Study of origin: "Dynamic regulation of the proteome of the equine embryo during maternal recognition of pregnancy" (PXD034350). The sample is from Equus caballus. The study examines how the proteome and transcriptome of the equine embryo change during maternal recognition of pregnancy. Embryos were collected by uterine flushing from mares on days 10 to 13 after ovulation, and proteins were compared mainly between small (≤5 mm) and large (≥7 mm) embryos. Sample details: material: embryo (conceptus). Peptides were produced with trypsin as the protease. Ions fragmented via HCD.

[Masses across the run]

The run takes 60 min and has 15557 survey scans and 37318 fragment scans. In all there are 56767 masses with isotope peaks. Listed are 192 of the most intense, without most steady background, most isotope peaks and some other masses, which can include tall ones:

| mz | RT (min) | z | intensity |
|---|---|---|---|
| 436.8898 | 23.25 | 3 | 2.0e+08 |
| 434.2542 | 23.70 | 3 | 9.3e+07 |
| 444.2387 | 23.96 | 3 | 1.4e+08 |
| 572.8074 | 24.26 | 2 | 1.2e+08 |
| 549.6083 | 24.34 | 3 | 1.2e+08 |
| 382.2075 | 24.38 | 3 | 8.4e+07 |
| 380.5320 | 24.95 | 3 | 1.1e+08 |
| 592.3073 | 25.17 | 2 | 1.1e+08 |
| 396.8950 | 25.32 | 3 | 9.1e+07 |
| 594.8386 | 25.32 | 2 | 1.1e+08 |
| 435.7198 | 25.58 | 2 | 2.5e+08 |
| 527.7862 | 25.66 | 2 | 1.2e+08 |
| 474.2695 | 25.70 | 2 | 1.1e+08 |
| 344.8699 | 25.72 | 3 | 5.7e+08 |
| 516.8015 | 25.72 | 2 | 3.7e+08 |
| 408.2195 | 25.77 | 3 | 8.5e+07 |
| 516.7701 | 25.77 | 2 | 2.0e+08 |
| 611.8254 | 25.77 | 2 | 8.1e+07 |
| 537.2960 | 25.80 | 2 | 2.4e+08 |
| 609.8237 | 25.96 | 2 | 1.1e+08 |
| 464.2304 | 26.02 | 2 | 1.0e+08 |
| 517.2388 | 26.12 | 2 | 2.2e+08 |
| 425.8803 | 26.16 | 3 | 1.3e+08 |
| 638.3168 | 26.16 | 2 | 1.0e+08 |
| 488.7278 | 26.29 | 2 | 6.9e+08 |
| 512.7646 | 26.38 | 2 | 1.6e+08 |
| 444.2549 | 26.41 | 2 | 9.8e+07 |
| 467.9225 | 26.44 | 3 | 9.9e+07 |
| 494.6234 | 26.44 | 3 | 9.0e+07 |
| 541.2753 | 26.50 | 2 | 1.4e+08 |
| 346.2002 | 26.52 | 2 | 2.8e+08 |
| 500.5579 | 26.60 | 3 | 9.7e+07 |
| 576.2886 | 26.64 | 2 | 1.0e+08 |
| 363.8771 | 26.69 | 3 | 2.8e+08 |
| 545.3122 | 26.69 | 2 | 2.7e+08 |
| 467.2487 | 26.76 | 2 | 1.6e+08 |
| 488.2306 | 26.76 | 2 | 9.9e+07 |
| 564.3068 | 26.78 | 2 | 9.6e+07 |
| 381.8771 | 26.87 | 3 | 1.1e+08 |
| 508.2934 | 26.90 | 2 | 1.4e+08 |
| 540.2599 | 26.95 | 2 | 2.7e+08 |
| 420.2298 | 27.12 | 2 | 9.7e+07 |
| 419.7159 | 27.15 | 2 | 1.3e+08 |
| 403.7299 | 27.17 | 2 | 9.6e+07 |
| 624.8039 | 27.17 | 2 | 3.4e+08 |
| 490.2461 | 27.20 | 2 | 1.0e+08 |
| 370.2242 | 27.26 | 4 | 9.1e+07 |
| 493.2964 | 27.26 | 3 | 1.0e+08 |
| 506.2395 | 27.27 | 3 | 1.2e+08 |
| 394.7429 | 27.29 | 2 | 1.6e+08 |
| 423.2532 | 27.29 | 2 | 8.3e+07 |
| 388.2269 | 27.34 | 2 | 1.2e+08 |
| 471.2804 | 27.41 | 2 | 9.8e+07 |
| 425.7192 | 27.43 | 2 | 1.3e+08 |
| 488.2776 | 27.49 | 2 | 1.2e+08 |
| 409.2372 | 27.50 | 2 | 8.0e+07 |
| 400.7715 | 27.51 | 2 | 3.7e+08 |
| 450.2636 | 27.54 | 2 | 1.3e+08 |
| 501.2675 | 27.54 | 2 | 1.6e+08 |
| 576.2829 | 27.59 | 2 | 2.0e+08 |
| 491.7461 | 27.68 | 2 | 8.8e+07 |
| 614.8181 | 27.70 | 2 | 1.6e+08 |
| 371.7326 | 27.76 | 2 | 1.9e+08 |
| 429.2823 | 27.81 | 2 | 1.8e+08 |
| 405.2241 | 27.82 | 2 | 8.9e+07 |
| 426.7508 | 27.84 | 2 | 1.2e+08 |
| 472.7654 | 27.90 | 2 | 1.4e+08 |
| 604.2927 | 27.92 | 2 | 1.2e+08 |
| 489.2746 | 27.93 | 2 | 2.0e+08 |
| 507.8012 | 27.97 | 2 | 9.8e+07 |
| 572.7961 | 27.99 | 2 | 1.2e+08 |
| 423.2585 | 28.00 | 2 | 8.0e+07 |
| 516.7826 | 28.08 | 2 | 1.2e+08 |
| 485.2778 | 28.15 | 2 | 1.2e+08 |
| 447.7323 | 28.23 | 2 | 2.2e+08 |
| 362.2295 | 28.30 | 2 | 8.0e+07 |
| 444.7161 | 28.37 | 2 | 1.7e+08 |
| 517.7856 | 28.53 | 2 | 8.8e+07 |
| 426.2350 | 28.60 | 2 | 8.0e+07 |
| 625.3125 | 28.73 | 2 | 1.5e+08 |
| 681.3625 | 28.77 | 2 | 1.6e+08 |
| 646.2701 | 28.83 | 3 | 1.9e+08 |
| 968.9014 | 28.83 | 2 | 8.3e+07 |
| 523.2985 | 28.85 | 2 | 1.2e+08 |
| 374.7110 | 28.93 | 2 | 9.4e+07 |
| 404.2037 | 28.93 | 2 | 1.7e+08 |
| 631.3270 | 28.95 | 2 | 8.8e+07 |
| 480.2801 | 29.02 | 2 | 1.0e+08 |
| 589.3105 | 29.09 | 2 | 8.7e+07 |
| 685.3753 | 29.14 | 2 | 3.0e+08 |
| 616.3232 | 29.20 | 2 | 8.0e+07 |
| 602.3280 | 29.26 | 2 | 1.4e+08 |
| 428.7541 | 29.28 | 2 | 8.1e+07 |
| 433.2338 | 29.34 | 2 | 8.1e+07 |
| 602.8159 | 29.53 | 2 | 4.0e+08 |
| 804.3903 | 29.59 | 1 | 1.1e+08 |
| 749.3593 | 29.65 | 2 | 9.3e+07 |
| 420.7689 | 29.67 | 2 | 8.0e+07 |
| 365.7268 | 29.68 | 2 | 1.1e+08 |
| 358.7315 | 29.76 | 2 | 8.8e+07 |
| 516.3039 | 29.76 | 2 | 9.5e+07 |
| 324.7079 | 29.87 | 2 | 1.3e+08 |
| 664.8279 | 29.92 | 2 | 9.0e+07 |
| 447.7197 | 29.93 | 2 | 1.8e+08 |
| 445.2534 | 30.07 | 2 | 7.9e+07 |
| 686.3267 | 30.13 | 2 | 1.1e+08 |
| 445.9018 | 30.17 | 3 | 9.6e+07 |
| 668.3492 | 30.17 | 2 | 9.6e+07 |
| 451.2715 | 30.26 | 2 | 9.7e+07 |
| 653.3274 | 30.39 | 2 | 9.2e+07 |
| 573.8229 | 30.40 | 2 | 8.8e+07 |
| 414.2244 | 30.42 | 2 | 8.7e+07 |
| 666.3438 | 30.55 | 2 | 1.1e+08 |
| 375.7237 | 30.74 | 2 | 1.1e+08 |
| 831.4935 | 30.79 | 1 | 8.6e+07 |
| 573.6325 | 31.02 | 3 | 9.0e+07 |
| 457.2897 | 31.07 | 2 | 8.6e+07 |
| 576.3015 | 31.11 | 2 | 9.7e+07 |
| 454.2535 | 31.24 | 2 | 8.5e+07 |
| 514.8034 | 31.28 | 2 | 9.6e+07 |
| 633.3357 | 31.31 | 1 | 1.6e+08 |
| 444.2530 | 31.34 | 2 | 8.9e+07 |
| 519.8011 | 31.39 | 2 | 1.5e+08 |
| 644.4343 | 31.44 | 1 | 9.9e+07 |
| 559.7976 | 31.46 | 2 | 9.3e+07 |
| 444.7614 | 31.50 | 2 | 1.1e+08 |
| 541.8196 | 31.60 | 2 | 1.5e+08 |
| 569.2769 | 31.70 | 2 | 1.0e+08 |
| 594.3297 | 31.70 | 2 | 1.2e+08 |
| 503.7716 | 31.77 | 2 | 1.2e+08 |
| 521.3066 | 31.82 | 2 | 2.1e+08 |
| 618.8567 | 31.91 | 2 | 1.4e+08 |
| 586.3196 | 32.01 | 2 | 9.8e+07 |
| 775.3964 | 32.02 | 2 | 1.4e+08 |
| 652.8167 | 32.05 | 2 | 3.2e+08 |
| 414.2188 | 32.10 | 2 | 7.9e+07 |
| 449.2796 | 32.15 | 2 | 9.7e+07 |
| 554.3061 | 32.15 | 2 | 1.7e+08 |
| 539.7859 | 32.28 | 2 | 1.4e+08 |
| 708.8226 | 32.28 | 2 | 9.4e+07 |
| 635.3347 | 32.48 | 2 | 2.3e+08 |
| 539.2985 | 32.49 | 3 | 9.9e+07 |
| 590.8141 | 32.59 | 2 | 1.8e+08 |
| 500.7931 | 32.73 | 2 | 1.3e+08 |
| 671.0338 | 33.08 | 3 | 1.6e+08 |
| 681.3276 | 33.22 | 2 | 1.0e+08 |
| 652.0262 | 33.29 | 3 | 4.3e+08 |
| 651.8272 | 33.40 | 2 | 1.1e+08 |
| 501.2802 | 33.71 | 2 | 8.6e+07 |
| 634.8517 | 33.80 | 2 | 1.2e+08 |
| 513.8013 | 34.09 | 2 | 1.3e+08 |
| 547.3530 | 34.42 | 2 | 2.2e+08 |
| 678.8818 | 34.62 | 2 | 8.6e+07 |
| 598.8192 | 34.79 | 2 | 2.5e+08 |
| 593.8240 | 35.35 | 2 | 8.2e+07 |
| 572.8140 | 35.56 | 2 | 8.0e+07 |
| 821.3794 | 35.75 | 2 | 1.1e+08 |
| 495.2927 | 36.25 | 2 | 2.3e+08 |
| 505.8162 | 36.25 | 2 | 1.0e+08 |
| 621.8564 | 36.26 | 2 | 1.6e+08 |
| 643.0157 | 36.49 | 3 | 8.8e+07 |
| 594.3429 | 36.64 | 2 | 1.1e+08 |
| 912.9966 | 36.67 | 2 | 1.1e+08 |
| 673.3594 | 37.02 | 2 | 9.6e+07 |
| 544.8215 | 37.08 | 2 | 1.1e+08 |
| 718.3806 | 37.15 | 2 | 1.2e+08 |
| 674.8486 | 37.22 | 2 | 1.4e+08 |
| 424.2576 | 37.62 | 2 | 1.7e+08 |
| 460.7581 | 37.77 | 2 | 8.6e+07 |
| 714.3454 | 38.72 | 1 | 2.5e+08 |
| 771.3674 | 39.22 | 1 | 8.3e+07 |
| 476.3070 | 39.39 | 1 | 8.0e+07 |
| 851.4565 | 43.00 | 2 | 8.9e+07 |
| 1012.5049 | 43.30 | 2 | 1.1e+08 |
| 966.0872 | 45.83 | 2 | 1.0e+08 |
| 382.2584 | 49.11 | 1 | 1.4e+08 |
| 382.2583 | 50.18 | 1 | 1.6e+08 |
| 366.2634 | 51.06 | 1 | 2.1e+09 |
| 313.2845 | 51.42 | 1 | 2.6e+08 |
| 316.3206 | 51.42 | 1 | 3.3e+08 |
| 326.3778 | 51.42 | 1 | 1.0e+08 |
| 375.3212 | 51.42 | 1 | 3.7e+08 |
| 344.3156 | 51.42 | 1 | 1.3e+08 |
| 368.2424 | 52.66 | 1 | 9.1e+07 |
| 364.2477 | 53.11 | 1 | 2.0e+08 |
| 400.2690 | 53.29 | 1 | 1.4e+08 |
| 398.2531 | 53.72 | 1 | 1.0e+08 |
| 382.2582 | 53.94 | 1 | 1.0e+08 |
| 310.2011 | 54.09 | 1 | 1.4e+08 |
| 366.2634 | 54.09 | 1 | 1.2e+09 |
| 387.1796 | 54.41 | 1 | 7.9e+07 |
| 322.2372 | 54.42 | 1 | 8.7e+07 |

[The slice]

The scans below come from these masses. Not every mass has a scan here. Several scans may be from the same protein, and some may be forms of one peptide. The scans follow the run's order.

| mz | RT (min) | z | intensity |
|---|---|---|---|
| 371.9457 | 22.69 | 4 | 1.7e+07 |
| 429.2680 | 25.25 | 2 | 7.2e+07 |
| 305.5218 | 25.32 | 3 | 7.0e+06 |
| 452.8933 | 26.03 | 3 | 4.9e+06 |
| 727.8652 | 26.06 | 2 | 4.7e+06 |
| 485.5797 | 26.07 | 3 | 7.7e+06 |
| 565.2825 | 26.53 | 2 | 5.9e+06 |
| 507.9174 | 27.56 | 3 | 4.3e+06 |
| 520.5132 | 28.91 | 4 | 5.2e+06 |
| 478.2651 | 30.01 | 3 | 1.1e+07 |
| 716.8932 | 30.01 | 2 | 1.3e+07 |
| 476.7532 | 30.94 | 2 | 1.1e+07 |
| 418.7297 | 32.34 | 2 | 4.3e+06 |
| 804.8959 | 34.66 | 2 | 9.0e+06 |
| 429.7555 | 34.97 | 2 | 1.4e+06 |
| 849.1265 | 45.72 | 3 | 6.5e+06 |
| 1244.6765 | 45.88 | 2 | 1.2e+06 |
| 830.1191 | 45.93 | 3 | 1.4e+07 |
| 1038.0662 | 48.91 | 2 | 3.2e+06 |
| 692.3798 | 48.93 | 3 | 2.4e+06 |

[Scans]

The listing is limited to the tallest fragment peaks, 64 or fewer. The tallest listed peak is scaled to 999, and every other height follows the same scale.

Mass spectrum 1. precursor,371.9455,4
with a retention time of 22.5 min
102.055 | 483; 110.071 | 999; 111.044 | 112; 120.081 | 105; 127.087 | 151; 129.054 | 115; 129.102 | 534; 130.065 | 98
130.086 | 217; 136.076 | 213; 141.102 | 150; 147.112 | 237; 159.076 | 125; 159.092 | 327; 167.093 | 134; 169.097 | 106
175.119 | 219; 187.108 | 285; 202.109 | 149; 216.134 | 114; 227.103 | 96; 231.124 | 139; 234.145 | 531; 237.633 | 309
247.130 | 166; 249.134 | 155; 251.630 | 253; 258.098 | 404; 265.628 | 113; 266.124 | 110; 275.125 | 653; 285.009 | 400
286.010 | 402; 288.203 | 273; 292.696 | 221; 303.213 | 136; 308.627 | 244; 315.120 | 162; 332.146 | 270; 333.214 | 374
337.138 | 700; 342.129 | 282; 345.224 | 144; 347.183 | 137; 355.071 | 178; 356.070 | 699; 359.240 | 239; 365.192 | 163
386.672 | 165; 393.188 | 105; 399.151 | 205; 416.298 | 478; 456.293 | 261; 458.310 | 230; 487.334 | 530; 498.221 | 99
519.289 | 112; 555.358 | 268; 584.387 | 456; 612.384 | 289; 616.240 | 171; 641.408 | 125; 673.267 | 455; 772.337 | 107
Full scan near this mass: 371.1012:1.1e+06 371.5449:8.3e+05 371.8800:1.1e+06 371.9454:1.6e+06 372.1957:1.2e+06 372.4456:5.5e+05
Best candidate: HHPED(cam)VEPALRK 20% / HHPE(cam)DVEPALRK 20% / HH(cam)PEDVEPALRK 10% / H(cam)HPEDVEPALRK 10%
The doubt is over which residue is modified.
Peak identities (top candidate): 102.055 = imm. E; 110.071 = imm. H; 129.102 = y1-18; 130.086 = y1-17; 147.112 = y1; 247.130 = a2; 275.125 = b2; 292.696 = y5^2+; 303.213 = y2; 337.138 = b5^2+; 386.672 = b6^2+; 399.151 = int. PED(cam); 416.298 = y3; 487.334 = y4; 498.221 = int. PED(cam)V; 584.387 = y5; 673.267 = b5; 772.337 = b6

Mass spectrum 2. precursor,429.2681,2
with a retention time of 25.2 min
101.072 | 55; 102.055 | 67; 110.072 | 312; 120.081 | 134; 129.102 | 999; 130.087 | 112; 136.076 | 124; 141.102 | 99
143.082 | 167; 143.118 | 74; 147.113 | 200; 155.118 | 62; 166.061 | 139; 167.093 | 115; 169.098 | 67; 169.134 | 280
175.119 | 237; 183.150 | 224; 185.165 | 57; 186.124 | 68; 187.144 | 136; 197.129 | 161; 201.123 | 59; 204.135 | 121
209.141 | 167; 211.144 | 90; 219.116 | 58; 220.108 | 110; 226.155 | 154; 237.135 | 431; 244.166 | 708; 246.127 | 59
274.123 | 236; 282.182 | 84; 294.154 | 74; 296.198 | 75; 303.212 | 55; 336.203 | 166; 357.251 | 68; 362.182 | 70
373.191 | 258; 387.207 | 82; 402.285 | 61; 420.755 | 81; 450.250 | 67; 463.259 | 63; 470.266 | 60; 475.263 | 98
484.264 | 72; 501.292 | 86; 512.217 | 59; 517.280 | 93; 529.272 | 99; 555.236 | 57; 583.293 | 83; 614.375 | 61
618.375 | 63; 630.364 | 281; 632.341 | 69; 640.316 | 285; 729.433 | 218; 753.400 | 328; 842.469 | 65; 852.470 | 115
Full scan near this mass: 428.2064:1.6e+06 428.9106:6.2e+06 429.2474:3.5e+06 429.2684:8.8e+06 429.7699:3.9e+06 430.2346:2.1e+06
Best candidate: KVIC(cam)IPK 99%
Peak identities: 129.102 = y1-18; 130.087 = y1-17; 147.113 = y1; 211.144 = b2-17; 226.155 = y2-18; 244.166 = y2; 357.251 = y3; 373.191 = int. VIC(cam); 387.207 = int. IC(cam)I; 420.755 = prec-17^2+; 484.264 = b4-17; 501.292 = b4; 517.280 = y4; 614.375 = b5; 630.364 = y5; 729.433 = y6

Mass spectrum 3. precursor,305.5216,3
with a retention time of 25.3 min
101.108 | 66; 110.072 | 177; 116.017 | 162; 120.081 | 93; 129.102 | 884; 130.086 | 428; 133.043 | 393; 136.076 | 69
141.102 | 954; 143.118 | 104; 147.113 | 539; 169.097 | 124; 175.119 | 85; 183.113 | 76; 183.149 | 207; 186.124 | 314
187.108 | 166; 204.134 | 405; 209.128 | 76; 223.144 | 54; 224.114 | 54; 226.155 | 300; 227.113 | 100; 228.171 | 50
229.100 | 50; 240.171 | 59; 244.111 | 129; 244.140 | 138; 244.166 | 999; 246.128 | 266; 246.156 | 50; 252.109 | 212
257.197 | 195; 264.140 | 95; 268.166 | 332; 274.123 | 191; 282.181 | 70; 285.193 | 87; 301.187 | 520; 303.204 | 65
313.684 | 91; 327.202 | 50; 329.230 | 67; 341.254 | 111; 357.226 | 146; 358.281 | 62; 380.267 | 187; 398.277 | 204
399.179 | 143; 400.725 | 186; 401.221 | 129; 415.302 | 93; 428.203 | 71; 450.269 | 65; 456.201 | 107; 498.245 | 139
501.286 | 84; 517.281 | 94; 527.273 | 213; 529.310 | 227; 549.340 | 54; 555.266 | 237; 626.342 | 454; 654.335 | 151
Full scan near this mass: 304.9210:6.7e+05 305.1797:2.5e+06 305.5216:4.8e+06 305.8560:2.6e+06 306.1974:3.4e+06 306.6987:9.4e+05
Relative to scan 2, the neutral mass is about 57.02 Da heavier. Shared peaks include scan 2's y1, y2 and y4.
Best candidate: (cam)-KVIC(cam)IPK 55% / K(cam)VIC(cam)IPK 30%
The doubt is over which residue is modified.
Peak identities (top candidate): 101.108 = imm. K; 129.102 = y1-18; 130.086 = y1-17; 133.043 = imm. C(cam); 147.113 = y1; 186.124 = b1; 226.155 = y2-18; 244.166 = y2; 257.197 = a2; 268.166 = b2-17; 285.193 = b2; 380.267 = b3-18; 398.277 = b3; 517.281 = y4

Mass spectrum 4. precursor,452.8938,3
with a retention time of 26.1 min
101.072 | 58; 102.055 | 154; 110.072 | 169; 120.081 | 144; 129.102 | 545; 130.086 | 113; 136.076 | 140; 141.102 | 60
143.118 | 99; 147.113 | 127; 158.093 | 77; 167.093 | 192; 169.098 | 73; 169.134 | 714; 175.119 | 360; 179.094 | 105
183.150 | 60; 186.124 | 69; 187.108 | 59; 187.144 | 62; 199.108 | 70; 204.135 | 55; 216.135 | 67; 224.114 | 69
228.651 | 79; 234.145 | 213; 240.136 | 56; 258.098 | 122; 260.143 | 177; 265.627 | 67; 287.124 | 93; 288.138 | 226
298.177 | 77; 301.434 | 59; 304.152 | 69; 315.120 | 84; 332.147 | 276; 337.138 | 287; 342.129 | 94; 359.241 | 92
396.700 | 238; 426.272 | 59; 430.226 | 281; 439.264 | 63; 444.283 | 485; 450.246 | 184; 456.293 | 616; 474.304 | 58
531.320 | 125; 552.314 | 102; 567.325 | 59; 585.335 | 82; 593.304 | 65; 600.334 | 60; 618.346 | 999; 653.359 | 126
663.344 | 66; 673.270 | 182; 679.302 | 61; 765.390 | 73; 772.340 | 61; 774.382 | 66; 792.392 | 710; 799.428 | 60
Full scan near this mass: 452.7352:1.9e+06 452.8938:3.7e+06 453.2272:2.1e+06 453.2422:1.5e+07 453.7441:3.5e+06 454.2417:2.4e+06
Best candidate: HH(cam)PEDVEPALR 40% / H(cam)HPEDVEPALR 25% / (cam)-HHPEDVEPALR 5%
The doubt is over which residue is modified.
Peak identities (top candidate): 102.055 = imm. E; 110.072 = imm. H; 158.093 = y1-17; 175.119 = y1; 228.651 = y4^2+; 304.152 = a2; 332.147 = b2; 337.138 = b5^2+; 342.129 = int. PED; 359.241 = y3; 439.264 = y4-17; 456.293 = y4; 567.325 = y5-18; 585.335 = y5; 673.270 = b5; 772.340 = b6; 799.428 = y7

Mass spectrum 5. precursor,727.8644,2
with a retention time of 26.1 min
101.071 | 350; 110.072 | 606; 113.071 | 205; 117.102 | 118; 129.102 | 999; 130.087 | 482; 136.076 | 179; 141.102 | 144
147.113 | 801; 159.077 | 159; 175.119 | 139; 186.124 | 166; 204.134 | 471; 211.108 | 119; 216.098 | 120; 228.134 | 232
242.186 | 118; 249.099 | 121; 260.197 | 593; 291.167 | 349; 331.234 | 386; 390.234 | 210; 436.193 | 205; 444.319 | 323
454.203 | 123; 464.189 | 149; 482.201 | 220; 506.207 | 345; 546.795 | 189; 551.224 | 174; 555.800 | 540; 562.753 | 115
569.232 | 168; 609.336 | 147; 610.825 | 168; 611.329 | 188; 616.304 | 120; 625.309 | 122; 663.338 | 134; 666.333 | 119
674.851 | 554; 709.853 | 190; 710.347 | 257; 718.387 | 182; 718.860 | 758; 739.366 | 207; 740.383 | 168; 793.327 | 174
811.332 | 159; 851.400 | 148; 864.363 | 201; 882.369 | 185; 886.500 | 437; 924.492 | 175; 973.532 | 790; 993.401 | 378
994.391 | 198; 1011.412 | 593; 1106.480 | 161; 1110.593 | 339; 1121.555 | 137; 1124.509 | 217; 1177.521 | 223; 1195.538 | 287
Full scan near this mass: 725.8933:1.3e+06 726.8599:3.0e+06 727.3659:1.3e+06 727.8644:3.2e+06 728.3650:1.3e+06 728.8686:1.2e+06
Best candidate: ESQHSGNAAELALK 99%
Peak identities: 101.071 = imm. Q; 110.072 = imm. H; 129.102 = y1-18; 130.087 = y1-17; 147.113 = y1; 216.098 = int. SQ; 242.186 = y2-18; 260.197 = y2; 331.234 = y3; 444.319 = y4; 454.203 = a4; 464.189 = b4-18; 482.201 = b4; 506.207 = b10^2+; 546.795 = y11-18^2+; 551.224 = b5-18; 555.800 = y11^2+; 562.753 = b11^2+; 569.232 = b5; 610.825 = y12-18^2+; 611.329 = y12-18^2+ iso1; 663.338 = y13^2+; 718.860 = prec-18^2+; 793.327 = b8-18; 811.332 = b8; 864.363 = b9-18; 882.369 = b9; 886.500 = y9; 973.532 = y10; 993.401 = b10-18; 994.391 = b10-17; 1011.412 = b10; 1106.480 = b11-18; 1110.593 = y11; 1177.521 = b12-18; 1195.538 = b12

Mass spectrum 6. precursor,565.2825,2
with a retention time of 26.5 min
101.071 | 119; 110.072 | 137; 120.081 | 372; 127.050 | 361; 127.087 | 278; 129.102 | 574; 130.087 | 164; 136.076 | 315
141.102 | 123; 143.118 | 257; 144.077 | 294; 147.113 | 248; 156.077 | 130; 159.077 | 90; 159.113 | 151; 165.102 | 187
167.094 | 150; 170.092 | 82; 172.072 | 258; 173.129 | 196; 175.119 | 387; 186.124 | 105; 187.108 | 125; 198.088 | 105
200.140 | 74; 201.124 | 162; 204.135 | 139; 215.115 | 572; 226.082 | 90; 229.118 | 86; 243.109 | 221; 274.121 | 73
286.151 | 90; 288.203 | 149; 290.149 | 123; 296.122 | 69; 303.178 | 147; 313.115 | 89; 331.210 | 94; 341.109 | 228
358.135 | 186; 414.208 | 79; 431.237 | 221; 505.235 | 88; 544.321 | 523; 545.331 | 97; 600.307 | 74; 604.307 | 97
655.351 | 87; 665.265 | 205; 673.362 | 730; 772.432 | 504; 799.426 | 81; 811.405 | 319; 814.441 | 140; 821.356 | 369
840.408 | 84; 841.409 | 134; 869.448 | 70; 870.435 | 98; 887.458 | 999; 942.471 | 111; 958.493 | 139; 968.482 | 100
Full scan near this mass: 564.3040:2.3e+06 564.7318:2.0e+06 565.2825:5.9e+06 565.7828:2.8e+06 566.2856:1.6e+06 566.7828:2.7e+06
Best candidate: (cam)-NADVELQQR 85%
Peak identities: 101.071 = imm. Q; 144.077 = a1; 172.072 = b1; 175.119 = y1; 201.124 = int. VE-28; 215.115 = a2; 226.082 = b2-17; 229.118 = int. VE; 243.109 = b2; 286.151 = y2-17; 303.178 = y2; 341.109 = b3-17; 358.135 = b3; 414.208 = y3-17; 431.237 = y3; 544.321 = y4; 655.351 = y5-18; 673.362 = y5; 772.432 = y6; 869.448 = y7-18; 870.435 = y7-17; 887.458 = y7; 958.493 = y8

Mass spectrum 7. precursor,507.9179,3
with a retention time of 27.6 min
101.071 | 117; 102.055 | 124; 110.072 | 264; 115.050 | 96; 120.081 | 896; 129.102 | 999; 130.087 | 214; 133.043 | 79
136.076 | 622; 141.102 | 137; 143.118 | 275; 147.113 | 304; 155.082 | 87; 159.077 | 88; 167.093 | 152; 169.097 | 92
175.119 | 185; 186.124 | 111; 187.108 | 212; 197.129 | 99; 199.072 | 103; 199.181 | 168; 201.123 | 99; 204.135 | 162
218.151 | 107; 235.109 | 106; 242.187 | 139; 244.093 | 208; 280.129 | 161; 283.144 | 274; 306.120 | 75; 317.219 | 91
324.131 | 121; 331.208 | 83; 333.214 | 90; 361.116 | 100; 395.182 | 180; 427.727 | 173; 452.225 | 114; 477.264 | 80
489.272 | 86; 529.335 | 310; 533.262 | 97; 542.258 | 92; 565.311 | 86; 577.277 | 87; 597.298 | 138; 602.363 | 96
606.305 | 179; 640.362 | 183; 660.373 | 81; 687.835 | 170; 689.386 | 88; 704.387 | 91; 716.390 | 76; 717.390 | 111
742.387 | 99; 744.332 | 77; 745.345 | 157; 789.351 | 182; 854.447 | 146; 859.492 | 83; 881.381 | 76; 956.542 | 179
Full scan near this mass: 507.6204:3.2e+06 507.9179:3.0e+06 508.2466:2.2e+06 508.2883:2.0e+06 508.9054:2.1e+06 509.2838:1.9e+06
Best candidate: FYEEVHDLE(cam)RK 70%
Peak identities: 102.055 = imm. E; 110.072 = imm. H; 120.081 = imm. F; 129.102 = y1-18; 130.087 = y1-17; 136.076 = imm. Y; 147.113 = y1; 283.144 = a2; 427.727 = y6^2+; 477.264 = y7^2+; 597.298 = y9-18^2+; 602.363 = y4; 606.305 = y9^2+; 687.835 = y10^2+; 717.390 = y5; 854.447 = y6

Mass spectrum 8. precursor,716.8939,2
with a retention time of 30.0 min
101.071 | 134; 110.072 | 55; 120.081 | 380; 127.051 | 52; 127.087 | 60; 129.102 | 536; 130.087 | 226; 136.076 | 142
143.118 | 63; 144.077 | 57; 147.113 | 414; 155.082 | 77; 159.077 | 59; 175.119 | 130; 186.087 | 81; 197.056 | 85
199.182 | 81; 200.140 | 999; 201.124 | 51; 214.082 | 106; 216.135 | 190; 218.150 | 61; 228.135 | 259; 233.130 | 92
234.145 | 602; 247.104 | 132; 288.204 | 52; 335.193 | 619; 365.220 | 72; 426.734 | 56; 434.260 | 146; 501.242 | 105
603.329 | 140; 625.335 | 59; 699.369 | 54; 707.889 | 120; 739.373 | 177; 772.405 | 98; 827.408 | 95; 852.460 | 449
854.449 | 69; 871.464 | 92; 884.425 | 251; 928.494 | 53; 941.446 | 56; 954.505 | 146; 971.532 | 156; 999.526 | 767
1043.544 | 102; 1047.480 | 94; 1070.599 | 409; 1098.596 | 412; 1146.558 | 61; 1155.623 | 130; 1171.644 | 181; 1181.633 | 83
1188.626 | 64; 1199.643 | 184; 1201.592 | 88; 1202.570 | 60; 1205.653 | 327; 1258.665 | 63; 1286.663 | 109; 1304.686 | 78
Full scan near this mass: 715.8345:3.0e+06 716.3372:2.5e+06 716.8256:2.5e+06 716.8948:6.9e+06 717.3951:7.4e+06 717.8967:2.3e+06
Best candidate: (cam)-AVPREELFVTSK 65%
Peak identities: 101.071 = a1; 120.081 = imm. F; 129.102 = y1-18; 130.087 = y1-17; 147.113 = y1; 200.140 = a2; 201.124 = int. VT; 216.135 = y2-18; 228.135 = b2; 234.145 = y2; 335.193 = y3; 426.734 = b7^2+; 434.260 = y4; 603.329 = y10^2+; 625.335 = int. PREEL; 707.889 = prec-18^2+; 739.373 = b6; 772.405 = int. PREELF; 852.460 = b7; 971.532 = a8; 999.526 = b8; 1070.599 = a9; 1098.596 = b9; 1171.644 = a10; 1181.633 = b10-18; 1188.626 = y10-17; 1199.643 = b10; 1205.653 = y10; 1286.663 = b11

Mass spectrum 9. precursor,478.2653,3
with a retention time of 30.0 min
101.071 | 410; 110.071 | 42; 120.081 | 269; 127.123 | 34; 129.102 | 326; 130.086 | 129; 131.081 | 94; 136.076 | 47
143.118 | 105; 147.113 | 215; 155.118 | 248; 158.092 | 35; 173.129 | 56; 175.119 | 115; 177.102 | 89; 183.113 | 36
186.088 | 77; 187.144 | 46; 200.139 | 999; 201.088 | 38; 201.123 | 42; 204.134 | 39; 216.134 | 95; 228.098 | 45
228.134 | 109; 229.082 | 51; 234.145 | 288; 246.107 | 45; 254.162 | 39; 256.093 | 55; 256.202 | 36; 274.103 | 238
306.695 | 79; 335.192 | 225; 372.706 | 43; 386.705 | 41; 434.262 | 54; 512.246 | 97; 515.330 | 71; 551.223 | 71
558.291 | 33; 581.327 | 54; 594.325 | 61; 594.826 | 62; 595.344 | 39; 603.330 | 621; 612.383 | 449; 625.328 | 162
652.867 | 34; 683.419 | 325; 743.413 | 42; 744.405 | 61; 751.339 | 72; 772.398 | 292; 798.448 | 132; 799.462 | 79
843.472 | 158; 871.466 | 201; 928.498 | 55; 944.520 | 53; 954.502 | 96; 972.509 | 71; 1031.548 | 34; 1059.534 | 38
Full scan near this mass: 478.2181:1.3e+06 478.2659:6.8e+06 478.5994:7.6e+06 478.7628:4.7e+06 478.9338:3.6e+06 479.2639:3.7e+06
Best candidate: (cam)-AVPREELFVTSK 85%
Peak identities: 101.071 = a1; 120.081 = imm. F; 129.102 = y1-18; 130.086 = y1-17; 147.113 = y1; 173.129 = int. VT-28; 183.113 = int. VT-18; 200.139 = a2; 201.123 = int. VT; 216.134 = y2-18; 228.134 = b2; 234.145 = y2; 254.162 = int. PR; 335.192 = y3; 434.262 = y4; 512.246 = int. PREE; 581.327 = y5; 594.325 = y10-18^2+; 594.826 = y10-18^2+ iso1; 603.330 = y10^2+; 625.328 = int. PREEL; 652.867 = y11^2+; 772.398 = int. PREELF

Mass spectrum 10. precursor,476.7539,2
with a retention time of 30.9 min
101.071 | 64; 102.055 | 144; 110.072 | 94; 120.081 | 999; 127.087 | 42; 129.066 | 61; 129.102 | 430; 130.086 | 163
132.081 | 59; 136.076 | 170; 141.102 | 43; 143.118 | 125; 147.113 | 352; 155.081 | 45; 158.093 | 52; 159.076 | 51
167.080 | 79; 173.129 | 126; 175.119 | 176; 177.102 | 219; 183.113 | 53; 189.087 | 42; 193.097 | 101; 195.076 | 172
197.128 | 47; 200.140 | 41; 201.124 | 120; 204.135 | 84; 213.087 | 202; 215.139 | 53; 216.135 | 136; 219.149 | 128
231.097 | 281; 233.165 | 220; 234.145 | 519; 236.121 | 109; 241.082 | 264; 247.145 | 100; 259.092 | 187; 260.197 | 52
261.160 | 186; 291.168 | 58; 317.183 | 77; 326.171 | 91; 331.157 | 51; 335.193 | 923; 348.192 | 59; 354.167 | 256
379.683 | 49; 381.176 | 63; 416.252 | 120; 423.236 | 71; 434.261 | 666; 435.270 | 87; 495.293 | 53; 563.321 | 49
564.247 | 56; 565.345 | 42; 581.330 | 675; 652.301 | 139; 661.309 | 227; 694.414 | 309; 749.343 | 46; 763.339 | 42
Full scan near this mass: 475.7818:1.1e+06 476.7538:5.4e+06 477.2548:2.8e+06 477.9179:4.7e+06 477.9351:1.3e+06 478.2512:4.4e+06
Compared with scan 9, the neutral mass is about 480.28 Da lighter. Recurring here: scan 9's y1, y2, y3, y4 and y5.
Best candidate: EELFVTSK 99%
Peak identities: 102.055 = a1; 120.081 = imm. F; 129.102 = y1-18; 130.086 = y1-17; 147.113 = y1; 173.129 = int. VT-28; 183.113 = int. VT-18; 189.087 = int. TS; 201.124 = int. VT; 216.135 = y2-18; 219.149 = int. FV-28; 231.097 = a2; 233.165 = int. LF-28; 234.145 = y2; 241.082 = b2-18; 247.145 = int. FV; 259.092 = b2; 261.160 = int. LF; 291.168 = y5^2+; 317.183 = y3-18; 335.193 = y3; 348.192 = int. FVT; 354.167 = b3-18; 416.252 = y4-18; 434.261 = y4; 563.321 = y5-18; 581.330 = y5; 694.414 = y6

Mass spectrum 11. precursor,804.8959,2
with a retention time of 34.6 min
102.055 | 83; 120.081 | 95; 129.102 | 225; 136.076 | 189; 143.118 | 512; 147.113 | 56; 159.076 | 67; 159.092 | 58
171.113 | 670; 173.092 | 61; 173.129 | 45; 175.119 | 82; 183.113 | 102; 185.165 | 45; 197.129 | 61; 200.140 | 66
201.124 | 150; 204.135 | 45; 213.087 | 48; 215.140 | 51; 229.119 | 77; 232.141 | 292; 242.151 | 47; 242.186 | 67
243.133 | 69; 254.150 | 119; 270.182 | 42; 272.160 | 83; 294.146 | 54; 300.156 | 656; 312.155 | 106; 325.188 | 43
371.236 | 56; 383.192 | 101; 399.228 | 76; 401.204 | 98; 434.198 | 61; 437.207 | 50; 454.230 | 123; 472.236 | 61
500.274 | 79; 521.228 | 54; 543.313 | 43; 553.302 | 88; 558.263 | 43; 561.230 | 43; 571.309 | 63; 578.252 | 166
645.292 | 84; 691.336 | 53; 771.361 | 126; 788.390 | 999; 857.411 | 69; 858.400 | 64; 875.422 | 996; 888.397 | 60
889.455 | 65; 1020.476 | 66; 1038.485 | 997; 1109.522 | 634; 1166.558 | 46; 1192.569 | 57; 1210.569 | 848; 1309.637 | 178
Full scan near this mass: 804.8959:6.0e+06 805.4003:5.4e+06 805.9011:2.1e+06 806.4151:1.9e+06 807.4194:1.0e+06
Best candidate: GLEVTAYSPLGSSD(cam)R 60%
Peak identities: 102.055 = imm. E; 136.076 = imm. Y; 143.118 = a2; 171.113 = b2; 173.092 = int. TA; 173.129 = int. VT-28; 175.119 = y1; 183.113 = int. VT-18; 201.124 = int. VT; 215.140 = int. LE-28; 229.119 = int. EV; 243.133 = int. LE; 272.160 = a3; 300.156 = b3; 399.228 = b4; 401.204 = int. EVTA; 434.198 = y3; 500.274 = b5; 521.228 = y4; 543.313 = a6; 553.302 = b6-18; 561.230 = y5-17; 571.309 = b6; 578.252 = y5; 691.336 = y6; 771.361 = y7-17; 788.390 = y7; 857.411 = y8-18; 858.400 = y8-17; 875.422 = y8; 1020.476 = y9-18; 1038.485 = y9; 1109.522 = y10; 1192.569 = y11-18; 1210.569 = y11; 1309.637 = y12

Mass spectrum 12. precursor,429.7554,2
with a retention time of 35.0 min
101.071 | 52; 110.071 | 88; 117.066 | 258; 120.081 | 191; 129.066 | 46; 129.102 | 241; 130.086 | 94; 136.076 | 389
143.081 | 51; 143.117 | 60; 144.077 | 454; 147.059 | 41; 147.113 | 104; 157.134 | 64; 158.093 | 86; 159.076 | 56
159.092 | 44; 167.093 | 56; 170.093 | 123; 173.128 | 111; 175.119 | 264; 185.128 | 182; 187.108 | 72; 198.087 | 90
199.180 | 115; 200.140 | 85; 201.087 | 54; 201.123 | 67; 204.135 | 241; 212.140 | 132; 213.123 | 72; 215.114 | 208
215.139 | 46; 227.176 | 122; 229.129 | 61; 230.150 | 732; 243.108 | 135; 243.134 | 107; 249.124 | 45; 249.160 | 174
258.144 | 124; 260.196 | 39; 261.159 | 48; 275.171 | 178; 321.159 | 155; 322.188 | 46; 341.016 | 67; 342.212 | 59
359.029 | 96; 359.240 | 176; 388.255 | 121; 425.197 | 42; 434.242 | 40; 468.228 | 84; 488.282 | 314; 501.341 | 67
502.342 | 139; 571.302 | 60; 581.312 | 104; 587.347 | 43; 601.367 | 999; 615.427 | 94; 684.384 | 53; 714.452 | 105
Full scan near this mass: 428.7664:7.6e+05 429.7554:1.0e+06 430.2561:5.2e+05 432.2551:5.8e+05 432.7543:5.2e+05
Best candidate: (cam)-SLLELAR 80%
Peak identities: 117.066 = a1; 158.093 = y1-17; 175.119 = y1; 229.129 = y2-17; 230.150 = a2; 258.144 = b2; 342.212 = y3-17; 359.240 = y3; 488.282 = y4; 601.367 = y5; 714.452 = y6

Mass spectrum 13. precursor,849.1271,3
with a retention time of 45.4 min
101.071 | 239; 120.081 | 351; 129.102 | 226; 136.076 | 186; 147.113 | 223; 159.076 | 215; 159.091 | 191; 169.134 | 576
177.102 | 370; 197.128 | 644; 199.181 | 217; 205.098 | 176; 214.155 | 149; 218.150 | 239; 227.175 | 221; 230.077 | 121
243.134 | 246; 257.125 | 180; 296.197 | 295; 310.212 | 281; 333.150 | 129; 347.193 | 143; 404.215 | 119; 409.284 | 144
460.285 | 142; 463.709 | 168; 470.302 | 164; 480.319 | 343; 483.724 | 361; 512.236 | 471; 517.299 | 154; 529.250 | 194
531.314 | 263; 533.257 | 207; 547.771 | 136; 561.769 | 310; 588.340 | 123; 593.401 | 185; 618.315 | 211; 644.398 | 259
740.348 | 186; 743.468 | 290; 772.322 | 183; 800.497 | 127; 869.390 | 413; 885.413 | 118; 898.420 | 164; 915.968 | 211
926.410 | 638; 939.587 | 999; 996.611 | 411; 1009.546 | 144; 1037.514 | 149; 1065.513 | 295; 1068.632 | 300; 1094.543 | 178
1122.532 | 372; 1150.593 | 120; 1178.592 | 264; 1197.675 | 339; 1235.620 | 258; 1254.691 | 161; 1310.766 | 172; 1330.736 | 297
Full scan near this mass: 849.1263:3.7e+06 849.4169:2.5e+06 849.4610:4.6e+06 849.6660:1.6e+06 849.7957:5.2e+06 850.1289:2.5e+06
Best candidate: AWRDPNE(cam)PVLLEEPVVLALAEK 75%
Peak identities: 129.102 = y1-18; 147.113 = y1; 159.091 = imm. W; 296.197 = int. PVV; 310.212 = int. PVL; 347.193 = y3; 409.284 = int. PVVL; 463.709 = b7^2+; 470.302 = y9^2+; 480.319 = int. PVVLA; 512.236 = b8^2+; 529.250 = b4; 531.314 = y5; 561.769 = b9^2+; 593.401 = int. PVVLAL; 618.315 = b10^2+; 644.398 = y6; 740.348 = b6; 743.468 = y7; 898.420 = a7; 926.410 = b7; 939.587 = y9; 1068.632 = y10; 1094.543 = a9; 1122.532 = b9; 1197.675 = y11; 1235.620 = b10; 1310.766 = y12

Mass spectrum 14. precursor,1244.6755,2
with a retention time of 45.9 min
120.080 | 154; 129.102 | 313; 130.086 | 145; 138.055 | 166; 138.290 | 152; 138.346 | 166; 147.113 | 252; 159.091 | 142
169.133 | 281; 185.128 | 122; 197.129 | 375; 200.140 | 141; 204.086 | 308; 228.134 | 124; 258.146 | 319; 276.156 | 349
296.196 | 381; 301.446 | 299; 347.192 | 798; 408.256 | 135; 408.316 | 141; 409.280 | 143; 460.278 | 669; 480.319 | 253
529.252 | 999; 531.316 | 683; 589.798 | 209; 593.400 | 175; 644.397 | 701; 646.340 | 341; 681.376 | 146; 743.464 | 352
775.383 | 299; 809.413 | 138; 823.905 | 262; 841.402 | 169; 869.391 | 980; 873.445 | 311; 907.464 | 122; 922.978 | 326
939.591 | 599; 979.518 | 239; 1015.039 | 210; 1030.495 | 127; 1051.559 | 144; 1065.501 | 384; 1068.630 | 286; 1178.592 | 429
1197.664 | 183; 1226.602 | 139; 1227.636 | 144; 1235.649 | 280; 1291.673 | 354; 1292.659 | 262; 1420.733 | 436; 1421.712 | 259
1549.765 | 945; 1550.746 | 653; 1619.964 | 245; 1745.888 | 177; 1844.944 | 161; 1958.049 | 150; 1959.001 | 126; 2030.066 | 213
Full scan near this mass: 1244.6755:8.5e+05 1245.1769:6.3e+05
Best candidate: AWRDPNEPVLLEEPVVLALAEK 99%
Peak identities: 129.102 = y1-18; 130.086 = y1-17; 147.113 = y1; 159.091 = imm. W; 169.133 = int. PV-28; 185.128 = int. LA; 197.129 = int. PV; 258.146 = y2-18; 276.156 = y2; 296.196 = int. PVV; 347.192 = y3; 409.280 = int. PVVL; 460.278 = y4; 480.319 = int. PVVLA; 529.252 = b4; 531.316 = y5; 593.400 = int. PVVLAL; 644.397 = y6; 646.340 = b11^2+; 743.464 = y7; 775.383 = b13^2+; 823.905 = b14^2+; 869.391 = b7; 873.445 = b15^2+; 922.978 = b16^2+; 939.591 = y9; 979.518 = b17^2+; 1015.039 = b18^2+; 1065.501 = b9; 1068.630 = y10; 1178.592 = b10; 1197.664 = y11; 1235.649 = prec-18^2+; 1291.673 = b11; 1420.733 = b12; 1549.765 = b13; 1619.964 = y15; 1745.888 = b15; 1844.944 = b16; 1958.049 = b17

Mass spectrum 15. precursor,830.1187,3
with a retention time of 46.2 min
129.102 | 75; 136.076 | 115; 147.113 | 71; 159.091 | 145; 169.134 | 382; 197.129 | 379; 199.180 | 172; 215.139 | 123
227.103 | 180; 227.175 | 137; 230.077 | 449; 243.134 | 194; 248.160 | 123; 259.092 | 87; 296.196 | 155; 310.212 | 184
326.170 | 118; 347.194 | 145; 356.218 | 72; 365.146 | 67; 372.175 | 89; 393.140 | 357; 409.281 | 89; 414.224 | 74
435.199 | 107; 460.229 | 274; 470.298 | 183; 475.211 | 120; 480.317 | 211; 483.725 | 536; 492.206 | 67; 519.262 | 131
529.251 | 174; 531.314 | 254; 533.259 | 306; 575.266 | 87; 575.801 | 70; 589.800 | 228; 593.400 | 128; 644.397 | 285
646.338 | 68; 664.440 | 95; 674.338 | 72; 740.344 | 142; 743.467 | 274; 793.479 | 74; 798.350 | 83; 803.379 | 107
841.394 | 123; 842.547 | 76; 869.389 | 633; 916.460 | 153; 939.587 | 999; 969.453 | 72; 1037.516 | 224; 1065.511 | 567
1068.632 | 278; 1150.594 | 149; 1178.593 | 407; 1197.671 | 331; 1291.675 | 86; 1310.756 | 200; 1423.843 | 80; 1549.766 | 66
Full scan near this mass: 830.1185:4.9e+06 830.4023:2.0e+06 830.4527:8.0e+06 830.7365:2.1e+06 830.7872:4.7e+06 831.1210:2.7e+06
Same neutral mass as scan 14, at another charge and at about the same time. Shared peaks include that scan's y1, y3, y5, y6, y7, y9, y10 and y11.
Best candidate: AWRDPNEPVLLEEPVVLALAEK 99%
Peak identities: 129.102 = y1-18; 147.113 = y1; 159.091 = imm. W; 169.134 = int. PV-28; 197.129 = int. PV; 199.180 = int. LL-28; 215.139 = int. LE-28; 227.103 = int. EP; 227.175 = int. LL; 243.134 = int. LE; 259.092 = int. EE; 296.196 = int. PVV; 310.212 = int. PVL; 326.170 = int. EPV; 347.194 = y3; 356.218 = int. LLE; 372.175 = int. LEE; 409.281 = int. PVVL; 414.224 = b3; 435.199 = b7^2+; 470.298 = y9^2+; 475.211 = b8-17^2+; 480.317 = int. PVVLA; 483.725 = b8^2+; 529.251 = b4; 531.314 = y5; 533.259 = b9^2+; 589.800 = b10^2+; 593.400 = int. PVVLAL; 644.397 = y6; 646.338 = b11^2+; 740.344 = b6; 743.467 = y7; 841.394 = a7; 869.389 = b7; 939.587 = y9; 1037.516 = a9; 1065.511 = b9; 1068.632 = y10; 1150.594 = a10; 1178.593 = b10; 1197.671 = y11; 1291.675 = b11; 1310.756 = y12; 1423.843 = y13; 1549.766 = b13

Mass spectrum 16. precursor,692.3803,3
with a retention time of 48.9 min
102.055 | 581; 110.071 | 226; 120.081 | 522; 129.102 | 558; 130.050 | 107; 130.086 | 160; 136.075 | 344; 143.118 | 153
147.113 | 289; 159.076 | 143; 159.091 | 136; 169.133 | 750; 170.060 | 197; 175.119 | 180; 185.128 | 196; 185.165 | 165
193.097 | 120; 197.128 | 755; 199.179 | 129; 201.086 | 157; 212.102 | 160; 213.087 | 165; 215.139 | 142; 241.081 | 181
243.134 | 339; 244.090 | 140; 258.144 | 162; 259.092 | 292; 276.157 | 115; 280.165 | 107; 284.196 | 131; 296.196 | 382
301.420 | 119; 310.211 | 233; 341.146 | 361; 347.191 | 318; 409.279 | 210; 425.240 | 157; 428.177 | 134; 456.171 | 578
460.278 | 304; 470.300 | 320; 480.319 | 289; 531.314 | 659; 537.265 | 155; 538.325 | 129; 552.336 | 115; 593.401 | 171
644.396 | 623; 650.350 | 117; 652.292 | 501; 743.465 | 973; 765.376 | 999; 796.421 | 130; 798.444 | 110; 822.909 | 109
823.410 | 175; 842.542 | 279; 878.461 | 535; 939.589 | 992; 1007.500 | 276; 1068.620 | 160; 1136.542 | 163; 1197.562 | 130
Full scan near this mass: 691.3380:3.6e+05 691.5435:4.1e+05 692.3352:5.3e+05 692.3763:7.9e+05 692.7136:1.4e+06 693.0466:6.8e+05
Compared with scan 15, this peptide measures about 413.22 Da lighter. The peaks in common include that scan's y1, y3, y5, y6, y7, y9, y9^2+ and y10. Moved by the same mass: scan 15's b7 to 456.171 (b4 here), b9 to 652.292 (b6 here), b10 to 765.376 (b7 here), b11 to 878.461 (b8 here), b13 to 1136.542 (b10 here).
Best candidate: DPNEPVLLEEPVVLALAEK 99%
Peak identities: 102.055 = imm. E; 129.102 = y1-18; 130.086 = y1-17; 147.113 = y1; 169.133 = int. PV-28; 185.128 = int. LA; 197.128 = int. PV; 201.086 = int. AE; 212.102 = int. PN; 213.087 = b2; 215.139 = int. LE-28; 241.081 = int. EE-18; 243.134 = int. LE; 244.090 = int. NE; 258.144 = y2-18; 259.092 = int. EE; 276.157 = y2; 284.196 = int. VLA; 296.196 = int. PVV; 310.211 = int. PVL; 341.146 = int. PNE; 347.191 = y3; 409.279 = int. PVVL; 425.240 = int. EPVV; 428.177 = a4; 456.171 = b4; 460.278 = y4; 470.300 = y9^2+; 480.319 = int. PVVLA; 531.314 = y5; 537.265 = int. PNEPV; 552.336 = int. PVLLE; 593.401 = int. PVVLAL; 644.396 = y6; 650.350 = int. PNEPVL; 652.292 = b6; 743.465 = y7; 765.376 = b7; 842.542 = y8; 878.461 = b8; 939.589 = y9; 1007.500 = b9; 1068.620 = y10; 1136.542 = b10

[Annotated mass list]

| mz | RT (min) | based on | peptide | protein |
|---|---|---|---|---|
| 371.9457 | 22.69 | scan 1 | HHPED(cam)VEPALRK (only a guess) | NASP, if the peptide is right |
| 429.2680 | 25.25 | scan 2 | KVIC(cam)IPK | NASP |
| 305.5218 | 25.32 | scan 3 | (cam)-KVIC(cam)IPK (site uncertain) | NASP |
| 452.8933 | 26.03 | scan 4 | HH(cam)PEDVEPALR (only a guess) | NASP, if the peptide is right |
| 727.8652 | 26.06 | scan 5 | ESQHSGNAAELALK | NASP |
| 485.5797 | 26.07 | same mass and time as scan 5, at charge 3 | ESQHSGNAAELALK | NASP |
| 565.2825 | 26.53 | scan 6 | (cam)-NADVELQQR | AP2A2 |
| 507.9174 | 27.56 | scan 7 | FYEEVHDLE(cam)RK (uncertain) | NAP1L1, if the peptide is right |
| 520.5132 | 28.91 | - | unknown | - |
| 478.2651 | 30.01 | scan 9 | (cam)-AVPREELFVTSK | NASP |
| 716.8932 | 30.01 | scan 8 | (cam)-AVPREELFVTSK (uncertain) | NASP, if the peptide is right |
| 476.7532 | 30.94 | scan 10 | EELFVTSK | NASP |
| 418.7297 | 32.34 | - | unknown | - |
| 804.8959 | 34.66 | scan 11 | GLEVTAYSPLGSSD(cam)R (uncertain) | NASP, if the peptide is right |
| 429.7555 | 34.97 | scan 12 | (cam)-SLLELAR (uncertain) | NASP, if the peptide is right |
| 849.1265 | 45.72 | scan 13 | AWRDPNE(cam)PVLLEEPVVLALAEK (uncertain) | NASP, if the peptide is right |
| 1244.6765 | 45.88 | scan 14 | AWRDPNEPVLLEEPVVLALAEK | NASP |
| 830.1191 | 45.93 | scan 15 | AWRDPNEPVLLEEPVVLALAEK | NASP |
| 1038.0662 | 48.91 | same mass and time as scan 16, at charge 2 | DPNEPVLLEEPVVLALAEK | NASP |
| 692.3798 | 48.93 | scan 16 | DPNEPVLLEEPVVLALAEK | NASP |

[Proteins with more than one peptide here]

- Scans 2, 3, 5, 9, 10, 14, 15 and 16: 6 peptides of Aldo-keto reductase family 1 member A1 (NASP, F7CBN0). These scans cover residues 68-79, 218-239, 256-262 and 636-649 of its 766 residues. Scans 1, 4, 8, 11, 12 and 13 may belong here too.